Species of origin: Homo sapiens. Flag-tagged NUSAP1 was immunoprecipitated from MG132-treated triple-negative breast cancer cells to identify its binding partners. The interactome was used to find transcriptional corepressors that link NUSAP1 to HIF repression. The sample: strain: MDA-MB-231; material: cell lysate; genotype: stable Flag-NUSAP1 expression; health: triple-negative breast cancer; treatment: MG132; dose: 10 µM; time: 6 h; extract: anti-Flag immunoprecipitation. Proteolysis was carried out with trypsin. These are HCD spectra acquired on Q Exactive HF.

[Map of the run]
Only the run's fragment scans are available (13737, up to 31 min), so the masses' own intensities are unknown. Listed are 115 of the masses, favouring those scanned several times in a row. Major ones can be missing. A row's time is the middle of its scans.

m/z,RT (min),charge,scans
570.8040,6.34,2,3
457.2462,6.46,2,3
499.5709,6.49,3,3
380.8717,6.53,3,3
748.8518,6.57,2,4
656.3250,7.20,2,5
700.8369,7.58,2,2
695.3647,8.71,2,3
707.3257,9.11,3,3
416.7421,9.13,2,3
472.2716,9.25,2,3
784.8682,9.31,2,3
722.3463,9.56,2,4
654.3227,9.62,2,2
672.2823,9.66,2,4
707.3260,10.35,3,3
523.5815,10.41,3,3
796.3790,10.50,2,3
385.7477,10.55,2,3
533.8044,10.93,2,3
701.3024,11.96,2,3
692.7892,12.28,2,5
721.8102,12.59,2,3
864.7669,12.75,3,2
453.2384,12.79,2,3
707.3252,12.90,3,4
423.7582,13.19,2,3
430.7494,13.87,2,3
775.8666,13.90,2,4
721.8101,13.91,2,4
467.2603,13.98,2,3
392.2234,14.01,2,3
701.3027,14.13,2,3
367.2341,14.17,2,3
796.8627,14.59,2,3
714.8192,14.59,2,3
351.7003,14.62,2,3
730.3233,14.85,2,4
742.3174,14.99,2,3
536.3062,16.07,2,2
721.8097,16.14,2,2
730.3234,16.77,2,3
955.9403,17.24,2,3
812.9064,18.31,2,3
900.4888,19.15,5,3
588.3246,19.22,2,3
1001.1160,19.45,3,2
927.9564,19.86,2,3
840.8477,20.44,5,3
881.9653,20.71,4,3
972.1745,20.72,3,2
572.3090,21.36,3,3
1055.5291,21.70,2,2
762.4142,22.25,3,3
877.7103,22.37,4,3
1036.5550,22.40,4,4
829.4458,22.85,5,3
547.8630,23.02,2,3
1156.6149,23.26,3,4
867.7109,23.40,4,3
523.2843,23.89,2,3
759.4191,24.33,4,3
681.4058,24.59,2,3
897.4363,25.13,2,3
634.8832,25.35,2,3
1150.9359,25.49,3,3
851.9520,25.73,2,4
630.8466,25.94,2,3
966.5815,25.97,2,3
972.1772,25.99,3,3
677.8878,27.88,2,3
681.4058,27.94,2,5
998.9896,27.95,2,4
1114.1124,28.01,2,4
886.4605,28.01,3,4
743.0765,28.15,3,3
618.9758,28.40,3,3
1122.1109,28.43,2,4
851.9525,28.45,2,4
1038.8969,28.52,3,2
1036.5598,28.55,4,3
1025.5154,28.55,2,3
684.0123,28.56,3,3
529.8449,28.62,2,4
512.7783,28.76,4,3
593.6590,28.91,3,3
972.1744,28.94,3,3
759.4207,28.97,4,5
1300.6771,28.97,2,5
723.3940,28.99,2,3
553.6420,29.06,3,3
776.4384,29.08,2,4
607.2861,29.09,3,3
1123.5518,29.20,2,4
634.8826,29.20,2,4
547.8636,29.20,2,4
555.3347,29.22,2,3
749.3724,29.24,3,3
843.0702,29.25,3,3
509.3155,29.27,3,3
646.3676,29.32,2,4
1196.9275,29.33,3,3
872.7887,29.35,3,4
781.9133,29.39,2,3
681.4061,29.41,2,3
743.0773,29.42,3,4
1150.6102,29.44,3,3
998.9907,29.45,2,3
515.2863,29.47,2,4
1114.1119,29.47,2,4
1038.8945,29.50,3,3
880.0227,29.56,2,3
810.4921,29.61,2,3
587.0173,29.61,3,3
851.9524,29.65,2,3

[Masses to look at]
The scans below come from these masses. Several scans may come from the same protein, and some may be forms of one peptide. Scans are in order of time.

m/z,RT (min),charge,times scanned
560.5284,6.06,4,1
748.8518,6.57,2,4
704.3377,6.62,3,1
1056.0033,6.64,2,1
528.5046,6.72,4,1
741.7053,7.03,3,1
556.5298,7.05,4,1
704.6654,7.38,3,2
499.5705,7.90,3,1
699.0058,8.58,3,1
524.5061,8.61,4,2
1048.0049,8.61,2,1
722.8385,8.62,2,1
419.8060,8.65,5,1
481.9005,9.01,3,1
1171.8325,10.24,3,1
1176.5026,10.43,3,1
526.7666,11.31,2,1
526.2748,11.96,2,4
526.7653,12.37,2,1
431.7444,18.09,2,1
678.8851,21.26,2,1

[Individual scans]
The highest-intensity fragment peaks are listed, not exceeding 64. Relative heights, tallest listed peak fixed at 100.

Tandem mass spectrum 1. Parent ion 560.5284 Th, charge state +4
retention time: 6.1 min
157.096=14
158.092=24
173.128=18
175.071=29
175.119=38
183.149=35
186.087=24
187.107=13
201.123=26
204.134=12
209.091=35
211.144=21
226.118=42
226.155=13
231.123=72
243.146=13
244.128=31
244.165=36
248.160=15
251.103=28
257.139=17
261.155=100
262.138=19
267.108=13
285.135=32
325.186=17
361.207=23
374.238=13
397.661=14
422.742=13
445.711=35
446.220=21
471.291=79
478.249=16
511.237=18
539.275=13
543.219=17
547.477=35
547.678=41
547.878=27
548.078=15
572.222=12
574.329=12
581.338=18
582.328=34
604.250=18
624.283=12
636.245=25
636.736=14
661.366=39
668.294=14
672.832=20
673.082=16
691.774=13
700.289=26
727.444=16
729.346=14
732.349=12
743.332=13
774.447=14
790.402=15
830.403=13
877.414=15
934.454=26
What each peak is:
261.155,y2
374.238,y3
471.291,y4
727.444,y6
700.289,b11++
243.146,y2-H2O
244.128,y2-NH3
582.328,y5-NH3
691.774,b11-NH3++
325.186,internal-PIN
543.219,internal-HFEE
Interpretation: KHFEEHNSM[+15.9949]NELKQPINK, 0.90

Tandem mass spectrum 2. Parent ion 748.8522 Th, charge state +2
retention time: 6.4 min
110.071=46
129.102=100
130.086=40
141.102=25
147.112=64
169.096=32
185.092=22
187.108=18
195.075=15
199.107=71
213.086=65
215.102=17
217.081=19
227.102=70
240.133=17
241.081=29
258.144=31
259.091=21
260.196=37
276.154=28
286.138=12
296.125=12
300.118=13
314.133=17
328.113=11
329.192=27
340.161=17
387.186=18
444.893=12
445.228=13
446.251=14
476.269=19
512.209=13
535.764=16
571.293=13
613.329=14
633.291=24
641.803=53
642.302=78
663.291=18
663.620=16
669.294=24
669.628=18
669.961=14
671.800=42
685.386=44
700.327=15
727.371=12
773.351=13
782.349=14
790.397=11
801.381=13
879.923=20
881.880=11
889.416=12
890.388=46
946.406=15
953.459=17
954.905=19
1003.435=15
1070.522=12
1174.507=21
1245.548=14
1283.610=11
What each peak is:
147.112,y1
260.196,y2
476.269,y4
613.329,y5
727.371,y6
1070.522,y9
535.764,y9++
641.803,y11++
215.102,b2
129.102,y1-H2O
130.086,y1-NH3
633.291,y11-NH3++
187.108,a2
300.118,internal-PDS
328.113,internal-DPD
110.071,imm H
642.302,y11++ isotope
Interpretation: VDPDSQQNHSEIK, 0.99

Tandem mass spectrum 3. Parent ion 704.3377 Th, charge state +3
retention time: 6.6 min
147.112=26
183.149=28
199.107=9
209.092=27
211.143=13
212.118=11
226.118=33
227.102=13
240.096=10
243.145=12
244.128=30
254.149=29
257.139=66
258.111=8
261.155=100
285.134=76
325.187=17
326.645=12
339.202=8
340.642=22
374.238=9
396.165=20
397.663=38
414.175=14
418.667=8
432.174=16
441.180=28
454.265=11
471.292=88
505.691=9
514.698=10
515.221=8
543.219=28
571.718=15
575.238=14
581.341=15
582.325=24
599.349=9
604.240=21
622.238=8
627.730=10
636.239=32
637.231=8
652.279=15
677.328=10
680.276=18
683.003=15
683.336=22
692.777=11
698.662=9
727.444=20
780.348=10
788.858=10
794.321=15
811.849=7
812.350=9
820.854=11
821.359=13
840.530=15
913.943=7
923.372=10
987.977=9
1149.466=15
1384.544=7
Against scan 1, the neutral mass is about 128.09 Da lighter. Shared peaks include scan 1's y2, y3, y4 and y6. Shifted by that mass, divided by the ion's charge: scan 1's b11++ to 636.239 (b10++ here).
What each peak is:
147.112,y1
261.155,y2
374.238,y3
471.292,y4
599.349,y5
727.444,y6
840.530,y7
913.943,y15++
285.134,b2
414.175,b3
543.219,b4
680.276,b5
340.642,b5++
794.321,b6
397.663,b6++
441.180,b7++
514.698,b8++
571.718,b9++
636.239,b10++
1384.544,b11
692.777,b11++
820.854,b13++
243.145,y2-H2O
244.128,y2-NH3
454.265,y4-NH3
582.325,y5-NH3
396.165,b3-H2O
432.174,b7-H2O++
505.691,b8-H2O++
627.730,b10-NH3++
811.849,b13-H2O++
812.350,b13-NH3++
257.139,a2
515.221,a4
652.279,a5
683.003,parent-CH4SO+++
698.662,parent-NH3+++
183.149,internal-PI-CO
211.143,internal-PI
226.118,internal-QP
325.187,internal-PIN
339.202,internal-QPI
683.336,parent-CH4SO+++ isotope
821.359,b13++ isotope
Interpretation: HFEEHNSM[+15.9949]NELKQPINK, 0.99

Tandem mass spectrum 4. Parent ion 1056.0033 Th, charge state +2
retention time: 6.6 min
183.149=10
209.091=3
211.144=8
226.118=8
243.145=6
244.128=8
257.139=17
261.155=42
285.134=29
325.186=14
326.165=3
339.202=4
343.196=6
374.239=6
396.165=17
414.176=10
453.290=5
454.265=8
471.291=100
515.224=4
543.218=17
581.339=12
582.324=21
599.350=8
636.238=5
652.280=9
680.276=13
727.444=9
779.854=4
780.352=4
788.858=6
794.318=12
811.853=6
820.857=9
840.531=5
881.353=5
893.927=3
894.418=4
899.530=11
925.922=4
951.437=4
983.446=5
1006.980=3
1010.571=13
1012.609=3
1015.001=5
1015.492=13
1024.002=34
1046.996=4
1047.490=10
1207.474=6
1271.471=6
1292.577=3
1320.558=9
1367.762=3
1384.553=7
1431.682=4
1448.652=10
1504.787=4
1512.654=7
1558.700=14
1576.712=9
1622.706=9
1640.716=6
Same neutral mass as scan 3, in a different charge state and at about the same time. The peaks in common include scan 3's b11, b13++, y2, y3, y4, y5, y6 and y7.
What each peak is:
261.155,y2
374.239,y3
471.291,y4
599.350,y5
727.444,y6
840.531,y7
285.134,b2
414.176,b3
543.218,b4
680.276,b5
794.318,b6
881.353,b7
1271.471,b10
636.238,b10++
1384.553,b11
1512.654,b12
1640.716,b13
820.857,b13++
925.922,b15++
243.145,y2-H2O
244.128,y2-NH3
454.265,y4-NH3
582.324,y5-NH3
1504.787,y13-CH4SO
396.165,b3-H2O
1207.474,b10-CH4SO
1320.558,b11-CH4SO
1448.652,b12-CH4SO
1576.712,b13-CH4SO
1622.706,b13-H2O
811.853,b13-H2O++
257.139,a2
515.224,a4
652.280,a5
1024.002,parent-CH4SO++
1046.996,parent-H2O++
1047.490,parent-NH3++
183.149,internal-PI-CO
211.144,internal-PI
226.118,internal-QP
325.186,internal-PIN
339.202,internal-QPI
Interpretation: HFEEHNSM[+15.9949]NELKQPINK, 0.99

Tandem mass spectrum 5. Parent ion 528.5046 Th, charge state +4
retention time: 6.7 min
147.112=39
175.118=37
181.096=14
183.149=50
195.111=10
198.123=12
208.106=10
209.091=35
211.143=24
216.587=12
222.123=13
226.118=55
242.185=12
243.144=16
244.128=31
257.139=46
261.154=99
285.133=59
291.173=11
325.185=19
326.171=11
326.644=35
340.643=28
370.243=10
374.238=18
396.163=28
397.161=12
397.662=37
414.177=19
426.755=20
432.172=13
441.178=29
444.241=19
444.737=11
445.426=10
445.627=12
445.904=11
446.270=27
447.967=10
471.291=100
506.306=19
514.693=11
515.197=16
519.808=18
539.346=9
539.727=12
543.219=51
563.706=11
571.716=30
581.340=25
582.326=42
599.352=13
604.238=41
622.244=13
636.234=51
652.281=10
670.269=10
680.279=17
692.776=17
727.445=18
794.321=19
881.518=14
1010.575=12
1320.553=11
Same neutral mass as scan 3, at another charge and at about the same time. The peaks in common include scan 3's b10++, b11++, y1, y2, y3, y4, y5 and y6.
What each peak is:
147.112,y1
261.154,y2
374.238,y3
471.291,y4
599.352,y5
727.445,y6
285.133,b2
414.177,b3
543.219,b4
680.279,b5
340.643,b5++
794.321,b6
397.662,b6++
441.178,b7++
514.693,b8++
571.716,b9++
636.234,b10++
692.776,b11++
243.144,y2-H2O
244.128,y2-NH3
582.326,y5-NH3
396.163,b3-H2O
432.172,b7-H2O++
1320.553,b11-CH4SO
257.139,a2
652.281,a5
183.149,internal-PI-CO
198.123,internal-QP-CO
211.143,internal-PI
226.118,internal-QP
242.185,internal-LK
325.185,internal-PIN
370.243,internal-LKQ
Interpretation: HFEEHNSM[+15.9949]NELKQPINK, 0.99

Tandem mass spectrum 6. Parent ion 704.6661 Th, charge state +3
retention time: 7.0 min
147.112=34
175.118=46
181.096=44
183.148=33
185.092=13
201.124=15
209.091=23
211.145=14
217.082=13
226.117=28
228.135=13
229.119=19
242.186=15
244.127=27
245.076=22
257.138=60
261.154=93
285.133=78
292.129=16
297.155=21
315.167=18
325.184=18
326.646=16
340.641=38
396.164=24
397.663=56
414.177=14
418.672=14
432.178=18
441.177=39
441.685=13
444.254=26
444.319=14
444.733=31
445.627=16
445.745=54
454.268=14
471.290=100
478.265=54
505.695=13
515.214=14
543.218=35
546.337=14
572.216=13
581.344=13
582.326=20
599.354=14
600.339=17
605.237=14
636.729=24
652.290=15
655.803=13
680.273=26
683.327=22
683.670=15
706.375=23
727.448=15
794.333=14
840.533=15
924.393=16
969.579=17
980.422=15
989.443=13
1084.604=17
Relative to scan 4, this peptide measures about 0.98 Da heavier. Shared peaks include that scan's b4, b5, b6, y2, y4, y5, y6 and y7. Moved by the same mass, divided by the ion's charge: scan 4's b10++ to 636.729.
What each peak is:
147.112,y1
261.154,y2
471.290,y4
599.354,y5
727.448,y6
840.533,y7
969.579,y8
1084.604,y9
285.133,b2
414.177,b3
543.218,b4
680.273,b5
340.641,b5++
794.333,b6
397.663,b6++
441.177,b7++
572.216,b9++
636.729,b10++
244.127,y2-NH3
454.268,y4-NH3
582.326,y5-NH3
396.164,b3-H2O
432.178,b7-H2O++
505.695,b8-H2O++
257.138,a2
683.327,parent-CH4SO+++
183.148,internal-PI-CO
211.145,internal-PI
217.082,internal-N[+0.9840]E-CO
226.117,internal-QP
228.135,internal-IN
242.186,internal-LK
245.076,internal-N[+0.9840]E
325.184,internal-PIN
Interpretation: HFEEHNSM[+15.9949]N[+0.9840]ELKQPINK, 0.99

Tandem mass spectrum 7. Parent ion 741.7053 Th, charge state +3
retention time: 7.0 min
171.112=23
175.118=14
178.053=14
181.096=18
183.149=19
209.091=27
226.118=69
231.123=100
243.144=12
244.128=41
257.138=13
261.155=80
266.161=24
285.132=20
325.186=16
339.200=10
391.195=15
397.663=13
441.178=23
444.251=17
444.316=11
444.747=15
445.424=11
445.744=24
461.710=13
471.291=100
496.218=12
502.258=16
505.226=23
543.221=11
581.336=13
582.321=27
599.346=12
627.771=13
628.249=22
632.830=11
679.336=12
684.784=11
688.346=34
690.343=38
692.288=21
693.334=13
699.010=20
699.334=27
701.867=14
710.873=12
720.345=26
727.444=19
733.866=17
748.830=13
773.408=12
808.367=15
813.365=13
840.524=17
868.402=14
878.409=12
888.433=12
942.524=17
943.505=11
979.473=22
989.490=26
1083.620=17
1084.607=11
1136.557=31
Relative to scan 1, the neutral mass is about 15.99 Da lighter. The peaks in common include that scan's y2, y4 and y6. Moved by the same mass, divided by the ion's charge: scan 1's b11++ to 692.288.
What each peak is:
261.155,y2
471.291,y4
599.346,y5
727.444,y6
840.524,y7
1083.620,y9
979.473,y16++
266.161,b2
808.367,b6
461.710,b7++
505.226,b8++
627.771,b10++
692.288,b11++
748.830,b12++
243.144,y2-H2O
244.128,y2-NH3
582.321,y5-NH3
496.218,b8-H2O++
325.186,internal-PIN
339.200,internal-QPI
543.221,internal-HFEE
Interpretation: KHFEEHNSMNELKQPINK, 0.99

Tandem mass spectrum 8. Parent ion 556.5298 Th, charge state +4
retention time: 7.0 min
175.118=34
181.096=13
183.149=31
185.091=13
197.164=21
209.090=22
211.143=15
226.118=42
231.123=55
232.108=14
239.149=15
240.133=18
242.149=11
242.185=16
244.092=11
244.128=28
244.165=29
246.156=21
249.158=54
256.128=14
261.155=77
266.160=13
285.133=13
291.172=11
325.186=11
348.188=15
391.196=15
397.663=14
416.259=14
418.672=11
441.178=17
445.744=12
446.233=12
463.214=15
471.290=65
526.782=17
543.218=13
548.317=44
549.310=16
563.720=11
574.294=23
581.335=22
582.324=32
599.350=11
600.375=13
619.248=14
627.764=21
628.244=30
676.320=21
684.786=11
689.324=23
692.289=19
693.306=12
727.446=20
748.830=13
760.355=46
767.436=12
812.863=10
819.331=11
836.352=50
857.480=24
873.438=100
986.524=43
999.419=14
The same neutral mass as scan 7, in a different charge state and at about the same time. Shared peaks include that scan's b2, b10++, b11++, b12++, y2, y4, y5 and y6.
What each peak is:
261.155,y2
471.290,y4
599.350,y5
727.446,y6
266.160,b2
627.764,b10++
692.289,b11++
748.830,b12++
244.128,y2-NH3
582.324,y5-NH3
619.248,b10-NH3++
325.186,internal-PIN
543.218,internal-HFEE
Interpretation: KHFEEHNSMNELKQPINK, 0.90

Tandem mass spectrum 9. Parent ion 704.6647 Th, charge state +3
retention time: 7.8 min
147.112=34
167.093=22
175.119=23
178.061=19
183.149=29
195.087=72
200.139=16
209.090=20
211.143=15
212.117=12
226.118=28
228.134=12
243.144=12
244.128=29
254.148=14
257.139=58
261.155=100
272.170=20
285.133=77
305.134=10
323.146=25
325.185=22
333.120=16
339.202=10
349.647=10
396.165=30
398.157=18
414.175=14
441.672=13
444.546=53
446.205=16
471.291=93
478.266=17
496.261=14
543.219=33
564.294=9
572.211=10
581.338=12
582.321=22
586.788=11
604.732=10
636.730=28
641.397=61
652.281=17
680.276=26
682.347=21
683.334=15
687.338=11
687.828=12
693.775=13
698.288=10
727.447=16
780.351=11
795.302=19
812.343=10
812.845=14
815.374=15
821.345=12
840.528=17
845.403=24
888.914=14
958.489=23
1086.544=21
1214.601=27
Same precursor as scan 6. A modification may sit on another residue here, which would move the fragments between the two sites. Shared peaks include scan 6's b5, b9++, b10++, y1, y2, y4, y6 and y7.
What each peak is:
147.112,y1
261.155,y2
471.291,y4
727.447,y6
840.528,y7
285.133,b2
414.175,b3
543.219,b4
680.276,b5
795.302,b6
398.157,b6++
441.672,b7++
572.211,b9++
636.730,b10++
821.345,b13++
243.144,y2-H2O
244.128,y2-NH3
582.321,y5-NH3
396.165,b3-H2O
812.343,b13-H2O++
257.139,a2
652.281,a5
683.334,parent-CH4SO+++
183.149,internal-PI-CO
200.139,internal-IN-CO
211.143,internal-PI
226.118,internal-QP
228.134,internal-IN
325.185,internal-PIN
339.202,internal-QPI
812.845,b13-H2O++ isotope
Interpretation: HFEEHN[+0.9840]SM[+15.9949]NELKQPINK, 0.99

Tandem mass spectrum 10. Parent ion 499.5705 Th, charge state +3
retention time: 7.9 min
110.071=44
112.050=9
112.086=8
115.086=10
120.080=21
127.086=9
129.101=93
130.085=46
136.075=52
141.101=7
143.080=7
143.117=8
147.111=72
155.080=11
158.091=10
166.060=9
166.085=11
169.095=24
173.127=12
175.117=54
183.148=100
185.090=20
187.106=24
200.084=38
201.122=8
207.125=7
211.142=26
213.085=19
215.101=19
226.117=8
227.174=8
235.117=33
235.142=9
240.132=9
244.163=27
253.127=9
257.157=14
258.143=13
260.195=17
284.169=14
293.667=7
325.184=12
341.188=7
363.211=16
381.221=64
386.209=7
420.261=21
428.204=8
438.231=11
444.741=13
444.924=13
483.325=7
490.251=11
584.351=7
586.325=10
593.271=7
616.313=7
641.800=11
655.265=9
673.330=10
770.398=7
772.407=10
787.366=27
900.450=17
The same neutral mass as scan 2, at another charge. The peaks in common include scan 2's b2, y1, y2 and y11++.
What each peak is:
147.111,y1
260.195,y2
593.271,y10++
641.800,y11++
428.204,y11+++
215.101,b2
129.101,y1-H2O
130.085,y1-NH3
187.106,a2
110.071,imm H
Interpretation: VDPDSQQNHSEIK, 0.90

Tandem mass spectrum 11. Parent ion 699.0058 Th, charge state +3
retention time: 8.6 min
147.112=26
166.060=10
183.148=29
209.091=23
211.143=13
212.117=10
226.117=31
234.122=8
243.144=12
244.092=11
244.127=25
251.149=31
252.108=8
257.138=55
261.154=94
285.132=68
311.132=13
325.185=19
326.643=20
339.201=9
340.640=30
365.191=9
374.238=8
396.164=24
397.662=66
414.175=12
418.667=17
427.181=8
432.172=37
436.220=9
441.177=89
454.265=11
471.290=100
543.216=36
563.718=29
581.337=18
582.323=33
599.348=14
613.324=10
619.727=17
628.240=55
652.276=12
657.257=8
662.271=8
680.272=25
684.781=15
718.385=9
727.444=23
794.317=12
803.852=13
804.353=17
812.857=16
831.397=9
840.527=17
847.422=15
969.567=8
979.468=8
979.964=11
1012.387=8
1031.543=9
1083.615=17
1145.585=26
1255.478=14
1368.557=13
Compared with scan 5, this peptide measures about 15.99 Da lighter. The peaks in common include scan 5's b6++, b7++, y1, y2, y3, y4, y5 and y6. Shifted by that mass, divided by the ion's charge: scan 5's b9++ to 563.718, b10++ to 628.240, b11++ to 684.781.
What each peak is:
147.112,y1
261.154,y2
374.238,y3
471.290,y4
599.348,y5
727.444,y6
840.527,y7
969.567,y8
1083.615,y9
979.468,y16++
285.132,b2
414.175,b3
543.216,b4
680.272,b5
340.640,b5++
794.317,b6
397.662,b6++
441.177,b7++
1012.387,b8
563.718,b9++
1255.478,b10
628.240,b10++
1368.557,b11
684.781,b11++
812.857,b13++
243.144,y2-H2O
244.127,y2-NH3
454.265,y4-NH3
582.323,y5-NH3
396.164,b3-H2O
432.172,b7-H2O++
619.727,b10-NH3++
803.852,b13-H2O++
257.138,a2
652.276,a5
183.148,internal-PI-CO
211.143,internal-PI
226.117,internal-QP
244.092,internal-NE
252.108,internal-HN
325.185,internal-PIN
339.201,internal-QPI
804.353,b13-H2O++ isotope
979.964,y16++ isotope
Interpretation: HFEEHNSMNELKQPINK, 0.99

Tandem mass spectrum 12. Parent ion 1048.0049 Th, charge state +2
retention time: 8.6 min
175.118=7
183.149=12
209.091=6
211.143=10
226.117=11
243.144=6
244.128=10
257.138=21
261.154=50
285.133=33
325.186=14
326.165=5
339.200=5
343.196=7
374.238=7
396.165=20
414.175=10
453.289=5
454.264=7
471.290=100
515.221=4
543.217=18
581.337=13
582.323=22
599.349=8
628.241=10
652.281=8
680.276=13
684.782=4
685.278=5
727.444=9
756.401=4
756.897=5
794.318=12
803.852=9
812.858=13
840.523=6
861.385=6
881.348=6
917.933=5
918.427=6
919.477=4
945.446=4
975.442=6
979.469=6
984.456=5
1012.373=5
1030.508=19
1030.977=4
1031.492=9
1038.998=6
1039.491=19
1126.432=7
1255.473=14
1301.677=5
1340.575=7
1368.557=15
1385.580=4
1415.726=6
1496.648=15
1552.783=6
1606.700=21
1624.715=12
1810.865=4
Same neutral mass as scan 11, in a different charge state and at about the same time. Shared peaks include scan 11's b13++, y2, y3, y4, y5, y6, y7 and y16++.
What each peak is:
261.154,y2
374.238,y3
471.290,y4
599.349,y5
727.444,y6
840.523,y7
1301.677,y11
1415.726,y12
1552.783,y13
1810.865,y15
979.469,y16++
285.133,b2
414.175,b3
543.217,b4
680.276,b5
794.318,b6
881.348,b7
1126.432,b9
1255.473,b10
628.241,b10++
1368.557,b11
684.782,b11++
1496.648,b12
1624.715,b13
812.858,b13++
861.385,b14++
917.933,b15++
243.144,y2-H2O
244.128,y2-NH3
454.264,y4-NH3
582.323,y5-NH3
396.165,b3-H2O
1606.700,b13-H2O
803.852,b13-H2O++
257.138,a2
515.221,a4
652.281,a5
1038.998,parent-H2O++
1039.491,parent-NH3++
183.149,internal-PI-CO
211.143,internal-PI
226.117,internal-QP
325.186,internal-PIN
339.200,internal-QPI
685.278,b11++ isotope
918.427,b15++ isotope
Interpretation: HFEEHNSMNELKQPINK, 0.99

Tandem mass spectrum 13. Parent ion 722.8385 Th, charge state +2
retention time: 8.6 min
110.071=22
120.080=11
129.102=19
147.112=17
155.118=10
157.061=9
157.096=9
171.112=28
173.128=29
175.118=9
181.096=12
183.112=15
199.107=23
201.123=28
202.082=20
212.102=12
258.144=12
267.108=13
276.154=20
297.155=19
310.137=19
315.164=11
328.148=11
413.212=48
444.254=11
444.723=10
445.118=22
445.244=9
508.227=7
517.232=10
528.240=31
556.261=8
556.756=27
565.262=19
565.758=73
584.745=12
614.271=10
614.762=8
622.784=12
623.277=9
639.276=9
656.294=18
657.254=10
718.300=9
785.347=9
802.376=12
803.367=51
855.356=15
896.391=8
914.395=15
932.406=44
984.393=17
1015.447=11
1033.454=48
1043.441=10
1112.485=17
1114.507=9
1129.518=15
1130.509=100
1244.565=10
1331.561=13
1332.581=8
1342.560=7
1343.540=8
What each peak is:
147.112,y1
276.154,y2
413.212,y3
528.240,y4
656.294,y5
803.367,y6
932.406,y7
1033.454,y8
517.232,y8++
1130.509,y9
565.758,y9++
622.784,y10++
201.123,b2
315.164,b3
129.102,y1-H2O
258.144,y2-H2O
639.276,y5-NH3
785.347,y6-H2O
914.395,y7-H2O
508.227,y8-H2O++
1112.485,y9-H2O
556.756,y9-H2O++
614.271,y10-NH3++
183.112,b2-H2O
297.155,b3-H2O
173.128,a2
171.112,internal-PT-CO
181.096,internal-PT-H2O
199.107,internal-PT
202.082,internal-SN
212.102,internal-NP
267.108,internal-HE
310.137,internal-PTE-H2O
328.148,internal-PTE
718.300,internal-PTEFQN[+0.9840]
110.071,imm H
120.080,imm F
Interpretation: ISNPTEFQN[+0.9840]HEK, 0.99

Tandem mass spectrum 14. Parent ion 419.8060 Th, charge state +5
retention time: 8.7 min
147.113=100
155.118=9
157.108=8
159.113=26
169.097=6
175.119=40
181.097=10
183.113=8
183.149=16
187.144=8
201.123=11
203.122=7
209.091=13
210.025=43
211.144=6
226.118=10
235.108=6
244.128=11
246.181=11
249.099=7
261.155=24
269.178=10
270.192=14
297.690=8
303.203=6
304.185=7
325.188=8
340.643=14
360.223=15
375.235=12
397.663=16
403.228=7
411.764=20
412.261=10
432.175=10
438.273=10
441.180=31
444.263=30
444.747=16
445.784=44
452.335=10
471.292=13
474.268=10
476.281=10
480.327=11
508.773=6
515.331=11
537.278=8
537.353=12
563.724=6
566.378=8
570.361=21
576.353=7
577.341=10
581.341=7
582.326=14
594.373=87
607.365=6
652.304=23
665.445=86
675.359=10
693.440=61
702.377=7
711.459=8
The same neutral mass as scan 11, in a different charge state and at about the same time. Recurring here: that scan's b5++, b6++, b7++, b9++, y1, y2 and y4.
What each peak is:
147.113,y1
261.155,y2
471.292,y4
340.643,b5++
397.663,b6++
441.180,b7++
563.724,b9++
244.128,y2-NH3
582.326,y5-NH3
476.281,y8-H2O++
432.175,b7-H2O++
325.188,internal-PIN
Interpretation: HFEEHNSMNELKQPINK, 0.90
Likely co-fragmented peptide: RIPIGGVK [z=2] - y2 246.181, b2 270.192, y3 303.203, y4 360.223, b4 480.327, b5 537.353, y6 570.361, b6 594.373, b7 693.440

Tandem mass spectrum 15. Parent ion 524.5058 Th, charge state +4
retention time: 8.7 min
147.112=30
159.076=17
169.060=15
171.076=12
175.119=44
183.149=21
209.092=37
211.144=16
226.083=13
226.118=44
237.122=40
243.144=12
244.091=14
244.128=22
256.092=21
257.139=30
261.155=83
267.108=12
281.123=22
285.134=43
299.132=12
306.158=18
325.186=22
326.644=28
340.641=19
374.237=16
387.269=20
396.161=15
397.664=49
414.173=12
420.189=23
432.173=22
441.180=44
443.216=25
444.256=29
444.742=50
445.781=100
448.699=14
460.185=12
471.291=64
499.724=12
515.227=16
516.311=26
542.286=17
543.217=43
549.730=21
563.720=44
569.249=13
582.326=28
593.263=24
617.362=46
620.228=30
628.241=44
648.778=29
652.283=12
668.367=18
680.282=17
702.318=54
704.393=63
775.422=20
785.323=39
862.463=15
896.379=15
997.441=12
The same neutral mass as scan 14, in a different charge state and at about the same time. Shared peaks include that scan's b5++, b6++, b7++, b9++, y1, y2 and y4.
What each peak is:
147.112,y1
261.155,y2
374.237,y3
471.291,y4
285.134,b2
414.173,b3
543.217,b4
680.282,b5
340.641,b5++
397.664,b6++
441.180,b7++
563.720,b9++
628.241,b10++
243.144,y2-H2O
244.128,y2-NH3
582.326,y5-NH3
396.161,b3-H2O
432.173,b7-H2O++
257.139,a2
515.227,a4
652.283,a5
325.186,internal-PIN
Interpretation: HFEEHNSMNELKQPINK, 0.99
Likely co-fragmented peptide: YGDGGSTFQSTTGHC[+57.0215]VHMR [z=4] - y1 175.119, y2 306.158, y3 443.216, y4 542.286, y5 702.318, y8 997.441

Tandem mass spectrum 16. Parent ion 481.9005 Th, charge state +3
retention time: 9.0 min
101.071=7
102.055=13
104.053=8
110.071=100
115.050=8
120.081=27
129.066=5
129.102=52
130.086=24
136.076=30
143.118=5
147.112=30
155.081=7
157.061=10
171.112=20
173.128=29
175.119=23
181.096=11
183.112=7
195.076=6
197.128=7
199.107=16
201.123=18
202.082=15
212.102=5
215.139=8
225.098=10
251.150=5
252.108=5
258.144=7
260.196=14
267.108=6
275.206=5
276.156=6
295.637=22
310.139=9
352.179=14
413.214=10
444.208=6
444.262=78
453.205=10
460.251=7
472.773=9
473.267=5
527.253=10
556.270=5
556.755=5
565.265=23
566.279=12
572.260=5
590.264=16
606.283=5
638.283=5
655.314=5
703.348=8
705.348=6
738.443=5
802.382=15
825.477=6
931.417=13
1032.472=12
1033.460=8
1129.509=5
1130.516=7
Against scan 13, this peptide measures about 0.98 Da lighter. Recurring here: scan 13's b2, y1, y2 and y3. Moved by the same mass: scan 13's y4 to 527.253, y5 to 655.314, y6 to 802.382, y7 to 931.417, y8 to 1032.472.
What each peak is:
147.112,y1
276.156,y2
413.214,y3
527.253,y4
655.314,y5
802.382,y6
931.417,y7
1032.472,y8
565.265,y9++
444.208,y11+++
201.123,b2
129.102,y1-H2O
130.086,y1-NH3
258.144,y2-H2O
638.283,y5-NH3
556.755,y9-NH3++
183.112,b2-H2O
173.128,a2
101.071,imm Q
102.055,imm E
110.071,imm H
120.081,imm F
Interpretation: ISNPTEFQNHEK, 0.99

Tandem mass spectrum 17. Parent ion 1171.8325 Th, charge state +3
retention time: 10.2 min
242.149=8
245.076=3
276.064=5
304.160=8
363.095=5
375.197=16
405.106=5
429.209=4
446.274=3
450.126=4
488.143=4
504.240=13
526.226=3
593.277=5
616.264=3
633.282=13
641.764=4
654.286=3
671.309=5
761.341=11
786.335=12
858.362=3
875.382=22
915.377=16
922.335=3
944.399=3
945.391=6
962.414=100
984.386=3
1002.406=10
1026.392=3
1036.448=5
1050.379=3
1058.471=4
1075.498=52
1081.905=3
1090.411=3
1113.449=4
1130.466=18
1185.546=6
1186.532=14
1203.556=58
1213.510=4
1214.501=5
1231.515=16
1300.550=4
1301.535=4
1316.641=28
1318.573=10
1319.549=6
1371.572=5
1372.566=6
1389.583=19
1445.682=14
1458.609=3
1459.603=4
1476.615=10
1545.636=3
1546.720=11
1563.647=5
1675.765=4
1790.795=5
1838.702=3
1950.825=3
What each peak is:
304.160,y2
375.197,y3
504.240,y4
633.282,y5
761.341,y6
875.382,y7
962.414,y8
1075.498,y9
1203.556,y10
1316.641,y11
1445.682,y12
1546.720,y13
1675.765,y14
1790.795,y15
1950.825,y16
429.209,b4
671.309,b6
786.335,b7
915.377,b8
1002.406,b9
1130.466,b10
1231.515,b11
616.264,b11++
1389.583,b13
1476.615,b14
1563.647,b15
1838.702,b17
858.362,y7-NH3
944.399,y8-H2O
945.391,y8-NH3
1058.471,y9-NH3
1185.546,y10-H2O
1186.532,y10-NH3
593.277,y10-H2O++
526.226,b5-NH3
654.286,b6-NH3
1113.449,b10-NH3
1213.510,b11-H2O
1371.572,b13-H2O
1372.566,b13-NH3
1458.609,b14-H2O
1545.636,b15-H2O
1026.392,b19-NH3++
1090.411,b20-H2O++
242.149,internal-IQ
245.076,internal-DE
276.064,internal-C[+57.0215]D
363.095,internal-SC[+57.0215]D
405.106,internal-C[+57.0215]DE
450.126,internal-SSC[+57.0215]D
1459.603,b14-H2O isotope
Interpretation: KGNENQDESQTSASSC[+57.0215]DETEIQISNQEEAER, 0.99

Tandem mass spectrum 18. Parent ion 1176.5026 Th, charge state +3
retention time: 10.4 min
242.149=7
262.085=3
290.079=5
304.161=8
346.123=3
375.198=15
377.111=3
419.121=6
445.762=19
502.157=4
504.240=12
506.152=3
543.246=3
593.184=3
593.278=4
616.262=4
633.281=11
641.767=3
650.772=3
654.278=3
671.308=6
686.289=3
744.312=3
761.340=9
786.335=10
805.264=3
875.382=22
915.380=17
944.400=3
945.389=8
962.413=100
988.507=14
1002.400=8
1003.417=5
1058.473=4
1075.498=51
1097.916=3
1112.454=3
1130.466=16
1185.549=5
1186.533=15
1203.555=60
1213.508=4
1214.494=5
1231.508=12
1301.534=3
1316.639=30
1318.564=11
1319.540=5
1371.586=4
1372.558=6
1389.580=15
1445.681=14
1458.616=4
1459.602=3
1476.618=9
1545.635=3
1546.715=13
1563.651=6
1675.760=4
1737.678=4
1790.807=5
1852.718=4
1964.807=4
Against scan 17, this peptide measures about 14.01 Da heavier. Recurring here: scan 17's y8, y9, y10, y11, y12, y13, y14 and y15. Shifted by that mass: scan 17's b17 to 1852.718.
What each peak is:
304.161,y2
375.198,y3
504.240,y4
633.281,y5
761.340,y6
875.382,y7
962.413,y8
1075.498,y9
1203.555,y10
1316.639,y11
1445.681,y12
1546.715,y13
1675.760,y14
1790.807,y15
1371.586,y24++
543.246,b5
671.308,b6
786.335,b7
915.380,b8
1002.400,b9
1130.466,b10
1231.508,b11
616.262,b11++
1389.580,b13
1476.618,b14
1563.651,b15
1737.678,b16
1852.718,b17
744.312,y6-NH3
944.400,y8-H2O
945.389,y8-NH3
1058.473,y9-NH3
1185.549,y10-H2O
1186.533,y10-NH3
593.278,y10-H2O++
654.278,b6-NH3
1112.454,b10-H2O
1213.508,b11-H2O
1214.494,b11-NH3
1301.534,b12-NH3
650.772,b12-H2O++
1372.558,b13-NH3
686.289,b13-H2O++
1458.616,b14-H2O
1459.602,b14-NH3
1545.635,b15-H2O
1097.916,b20-NH3++
242.149,internal-IQ
262.085,internal-SC[+71.0371]
290.079,internal-C[+71.0371]D
346.123,internal-DET
377.111,internal-SC[+71.0371]D
419.121,internal-C[+71.0371]DE
506.152,internal-SC[+71.0371]DE
Interpretation: KGNENQDESQTSASSC[+71.0371]DETEIQISNQEEAER, 0.90

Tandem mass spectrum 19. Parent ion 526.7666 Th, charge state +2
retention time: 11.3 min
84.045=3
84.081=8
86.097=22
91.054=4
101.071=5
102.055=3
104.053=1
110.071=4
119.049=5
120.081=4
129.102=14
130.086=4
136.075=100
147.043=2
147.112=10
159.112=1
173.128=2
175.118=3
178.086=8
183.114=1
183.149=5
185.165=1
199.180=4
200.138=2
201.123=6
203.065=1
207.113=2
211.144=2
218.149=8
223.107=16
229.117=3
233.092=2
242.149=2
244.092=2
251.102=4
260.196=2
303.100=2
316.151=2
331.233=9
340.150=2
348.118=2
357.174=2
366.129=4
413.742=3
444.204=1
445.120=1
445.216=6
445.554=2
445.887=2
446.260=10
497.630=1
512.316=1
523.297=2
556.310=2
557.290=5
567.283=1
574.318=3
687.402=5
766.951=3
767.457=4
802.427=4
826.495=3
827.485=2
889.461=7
What each peak is:
147.112,y1
218.149,y2
331.233,y3
446.260,y4
574.318,y5
687.402,y6
802.427,y7
889.461,y8
251.102,b2
366.129,b3
129.102,y1-H2O
130.086,y1-NH3
200.138,y2-H2O
201.123,y2-NH3
557.290,y5-NH3
233.092,b2-H2O
348.118,b3-H2O
223.107,a2
203.065,internal-SD
229.117,internal-DL
242.149,internal-LQ
244.092,internal-QN[+0.9840]
316.151,internal-SDL
357.174,internal-DLQ
444.204,internal-SDLQ
84.045,imm Q-NH3
84.081,imm K-NH3
86.097,imm L/I
101.071,imm Q
136.075,imm Y
Interpretation: YSDLQN[+0.9840]LAK, 0.99

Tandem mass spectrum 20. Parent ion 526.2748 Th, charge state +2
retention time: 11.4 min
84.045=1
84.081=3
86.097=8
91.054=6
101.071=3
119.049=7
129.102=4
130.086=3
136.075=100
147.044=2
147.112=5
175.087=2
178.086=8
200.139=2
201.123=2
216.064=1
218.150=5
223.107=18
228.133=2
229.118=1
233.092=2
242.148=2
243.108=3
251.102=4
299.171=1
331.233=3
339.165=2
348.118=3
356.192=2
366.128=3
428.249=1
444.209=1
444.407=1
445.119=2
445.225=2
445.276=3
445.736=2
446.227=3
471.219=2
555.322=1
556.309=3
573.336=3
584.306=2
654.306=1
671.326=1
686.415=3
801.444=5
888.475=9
Against scan 19, this peptide measures about 0.98 Da lighter. The peaks in common include that scan's b2, b3, y1, y2 and y3. Shifted by that mass: scan 19's y4 to 445.276, y5 to 573.336, y6 to 686.415, y7 to 801.444, y8 to 888.475.
What each peak is:
147.112,y1
218.150,y2
331.233,y3
445.276,y4
573.336,y5
686.415,y6
801.444,y7
888.475,y8
251.102,b2
366.128,b3
129.102,y1-H2O
130.086,y1-NH3
200.139,y2-H2O
201.123,y2-NH3
428.249,y4-NH3
556.309,y5-NH3
233.092,b2-H2O
348.118,b3-H2O
223.107,a2
228.133,internal-NL
229.118,internal-DL
242.148,internal-LQ
243.108,internal-QN
299.171,internal-NLA
356.192,internal-LQN
444.209,internal-SDLQ
471.219,internal-DLQN
84.045,imm Q-NH3
84.081,imm K-NH3
86.097,imm L/I
101.071,imm Q
136.075,imm Y
Interpretation: YSDLQNLAK, 0.99

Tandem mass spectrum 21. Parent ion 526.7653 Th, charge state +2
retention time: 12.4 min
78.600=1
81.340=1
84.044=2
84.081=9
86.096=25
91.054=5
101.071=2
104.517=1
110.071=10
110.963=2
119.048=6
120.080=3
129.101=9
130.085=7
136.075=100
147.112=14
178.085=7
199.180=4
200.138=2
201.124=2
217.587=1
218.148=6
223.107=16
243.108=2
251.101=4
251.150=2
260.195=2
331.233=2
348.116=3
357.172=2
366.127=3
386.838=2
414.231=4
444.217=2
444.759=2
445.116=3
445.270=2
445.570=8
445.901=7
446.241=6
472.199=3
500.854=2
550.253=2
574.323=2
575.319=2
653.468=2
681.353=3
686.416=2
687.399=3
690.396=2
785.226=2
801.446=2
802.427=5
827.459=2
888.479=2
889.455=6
Same precursor as scan 19. A modification may sit on another residue here, which would move the fragments between the two sites. Shared peaks include that scan's b3, y1, y2, y3, y5, y6, y7 and y8.
What each peak is:
147.112,y1
218.148,y2
331.233,y3
445.270,y4
574.323,y5
687.399,y6
802.427,y7
889.455,y8
251.101,b2
366.127,b3
129.101,y1-H2O
130.085,y1-NH3
200.138,y2-H2O
201.124,y2-NH3
348.116,b3-H2O
223.107,a2
357.172,internal-LQ[+0.9840]N
472.199,internal-DLQ[+0.9840]N
84.081,imm K-NH3
86.096,imm L/I
136.075,imm Y
Interpretation: YSDLQ[+0.9840]NLAK, 0.65; else YSDLQN[+0.9840]LAK, 0.30

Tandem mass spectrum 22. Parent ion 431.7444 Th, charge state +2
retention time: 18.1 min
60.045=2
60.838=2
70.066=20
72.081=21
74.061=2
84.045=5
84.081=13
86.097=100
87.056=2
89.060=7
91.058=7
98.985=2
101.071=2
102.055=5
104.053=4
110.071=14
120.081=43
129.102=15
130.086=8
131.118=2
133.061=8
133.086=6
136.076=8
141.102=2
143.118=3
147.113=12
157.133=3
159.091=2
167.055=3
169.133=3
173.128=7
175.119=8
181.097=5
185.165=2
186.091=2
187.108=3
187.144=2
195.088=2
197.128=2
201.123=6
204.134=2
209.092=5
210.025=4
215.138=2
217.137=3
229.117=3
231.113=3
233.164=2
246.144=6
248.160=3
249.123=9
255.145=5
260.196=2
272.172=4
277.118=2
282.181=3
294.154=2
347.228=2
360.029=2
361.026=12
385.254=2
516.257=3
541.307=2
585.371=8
What each peak is:
147.113,y1
248.160,y2
347.228,y3
541.307,y5
209.092,b2
516.257,b5
129.102,y1-H2O
130.086,y1-NH3
84.045,a1
181.097,a2
173.128,internal-VT-CO
195.088,internal-GH
201.123,internal-VT
294.154,internal-GHV
70.066,imm P
72.081,imm V
74.061,imm T
84.081,imm K-NH3
86.097,imm L/I
101.071,imm Q
110.071,imm H
Interpretation: [-17.0265]-QPLGHVTK, 0.95

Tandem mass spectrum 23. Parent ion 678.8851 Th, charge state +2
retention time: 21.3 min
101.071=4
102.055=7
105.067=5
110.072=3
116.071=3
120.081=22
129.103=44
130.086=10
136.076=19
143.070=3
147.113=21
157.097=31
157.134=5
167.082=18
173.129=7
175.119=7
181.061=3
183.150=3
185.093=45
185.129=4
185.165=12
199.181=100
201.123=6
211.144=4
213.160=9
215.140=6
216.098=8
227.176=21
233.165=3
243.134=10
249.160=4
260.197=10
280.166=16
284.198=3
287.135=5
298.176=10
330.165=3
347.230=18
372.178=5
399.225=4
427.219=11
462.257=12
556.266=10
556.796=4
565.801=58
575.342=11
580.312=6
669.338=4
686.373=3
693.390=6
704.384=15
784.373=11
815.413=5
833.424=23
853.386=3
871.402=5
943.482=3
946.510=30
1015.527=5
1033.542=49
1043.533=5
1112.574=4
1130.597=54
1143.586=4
What each peak is:
147.113,y1
260.197,y2
347.230,y3
462.257,y4
575.342,y5
704.384,y6
833.424,y7
946.510,y8
1033.542,y9
1130.597,y10
565.801,y10++
227.176,b2
129.103,y1-H2O
130.086,y1-NH3
686.373,y6-H2O
815.413,y7-H2O
1015.527,y9-H2O
556.796,y10-H2O++
199.181,a2
157.097,internal-PS-CO
167.082,internal-PS-H2O
173.129,internal-SL-CO
183.150,internal-IP-CO
185.093,internal-PS
201.123,internal-SL
211.144,internal-IP
215.140,internal-LE-CO
243.134,internal-LE
280.166,internal-IPS-H2O
298.176,internal-IPS
330.165,internal-SLE
372.178,internal-LEE
427.219,internal-PSLE
556.266,internal-PSLEE
102.055,imm E
Interpretation: IIPSLEELDSLK, 0.99

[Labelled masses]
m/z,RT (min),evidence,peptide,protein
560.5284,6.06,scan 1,KHFEEHNSM[+15.9949]NELKQPINK,a variant or close relative of NUSAP1
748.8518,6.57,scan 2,VDPDSQQNHSEIK,NUSAP1
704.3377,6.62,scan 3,HFEEHNSM[+15.9949]NELKQPINK,a variant or close relative of NUSAP1
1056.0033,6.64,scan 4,HFEEHNSM[+15.9949]NELKQPINK,a variant or close relative of NUSAP1
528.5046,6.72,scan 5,HFEEHNSM[+15.9949]NELKQPINK,a variant or close relative of NUSAP1
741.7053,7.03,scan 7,KHFEEHNSMNELKQPINK,a variant or close relative of NUSAP1
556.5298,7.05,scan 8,KHFEEHNSMNELKQPINK,a variant or close relative of NUSAP1
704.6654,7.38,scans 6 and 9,HFEEHNSM[+15.9949]N[+0.9840]ELKQPINK,a variant or close relative of NUSAP1
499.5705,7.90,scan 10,VDPDSQQNHSEIK,NUSAP1
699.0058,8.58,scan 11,HFEEHNSMNELKQPINK,a variant or close relative of NUSAP1
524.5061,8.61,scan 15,HFEEHNSMNELKQPINK,a variant or close relative of NUSAP1
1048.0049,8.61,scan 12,HFEEHNSMNELKQPINK,a variant or close relative of NUSAP1
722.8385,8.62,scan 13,ISNPTEFQN[+0.9840]HEK,NUSAP1
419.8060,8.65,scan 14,HFEEHNSMNELKQPINK,a variant or close relative of NUSAP1
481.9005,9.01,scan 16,ISNPTEFQNHEK,NUSAP1
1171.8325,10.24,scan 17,KGNENQDESQTSASSC[+57.0215]DETEIQISNQEEAER,NUSAP1
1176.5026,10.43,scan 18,KGNENQDESQTSASSC[+71.0371]DETEIQISNQEEAER,NUSAP1
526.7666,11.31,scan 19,YSDLQN[+0.9840]LAK,NUSAP1
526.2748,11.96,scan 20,YSDLQNLAK,NUSAP1
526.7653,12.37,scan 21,YSDLQ[+0.9840]NLAK (site uncertain),NUSAP1
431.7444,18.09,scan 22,[-17.0265]-QPLGHVTK,NUSAP1
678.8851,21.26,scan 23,IIPSLEELDSLK,NUSAP1

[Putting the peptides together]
- Scans 1, 2, 3, 4, 5, 6, 7, 8, 9, 10, 11, 12, 13, 14, 15, 16, 17, 18, 19, 20, 21, 22 and 23: 8 peptides of Nucleolar and spindle-associated protein 1 (NUSAP1, Q9BXS6) or of its close relatives.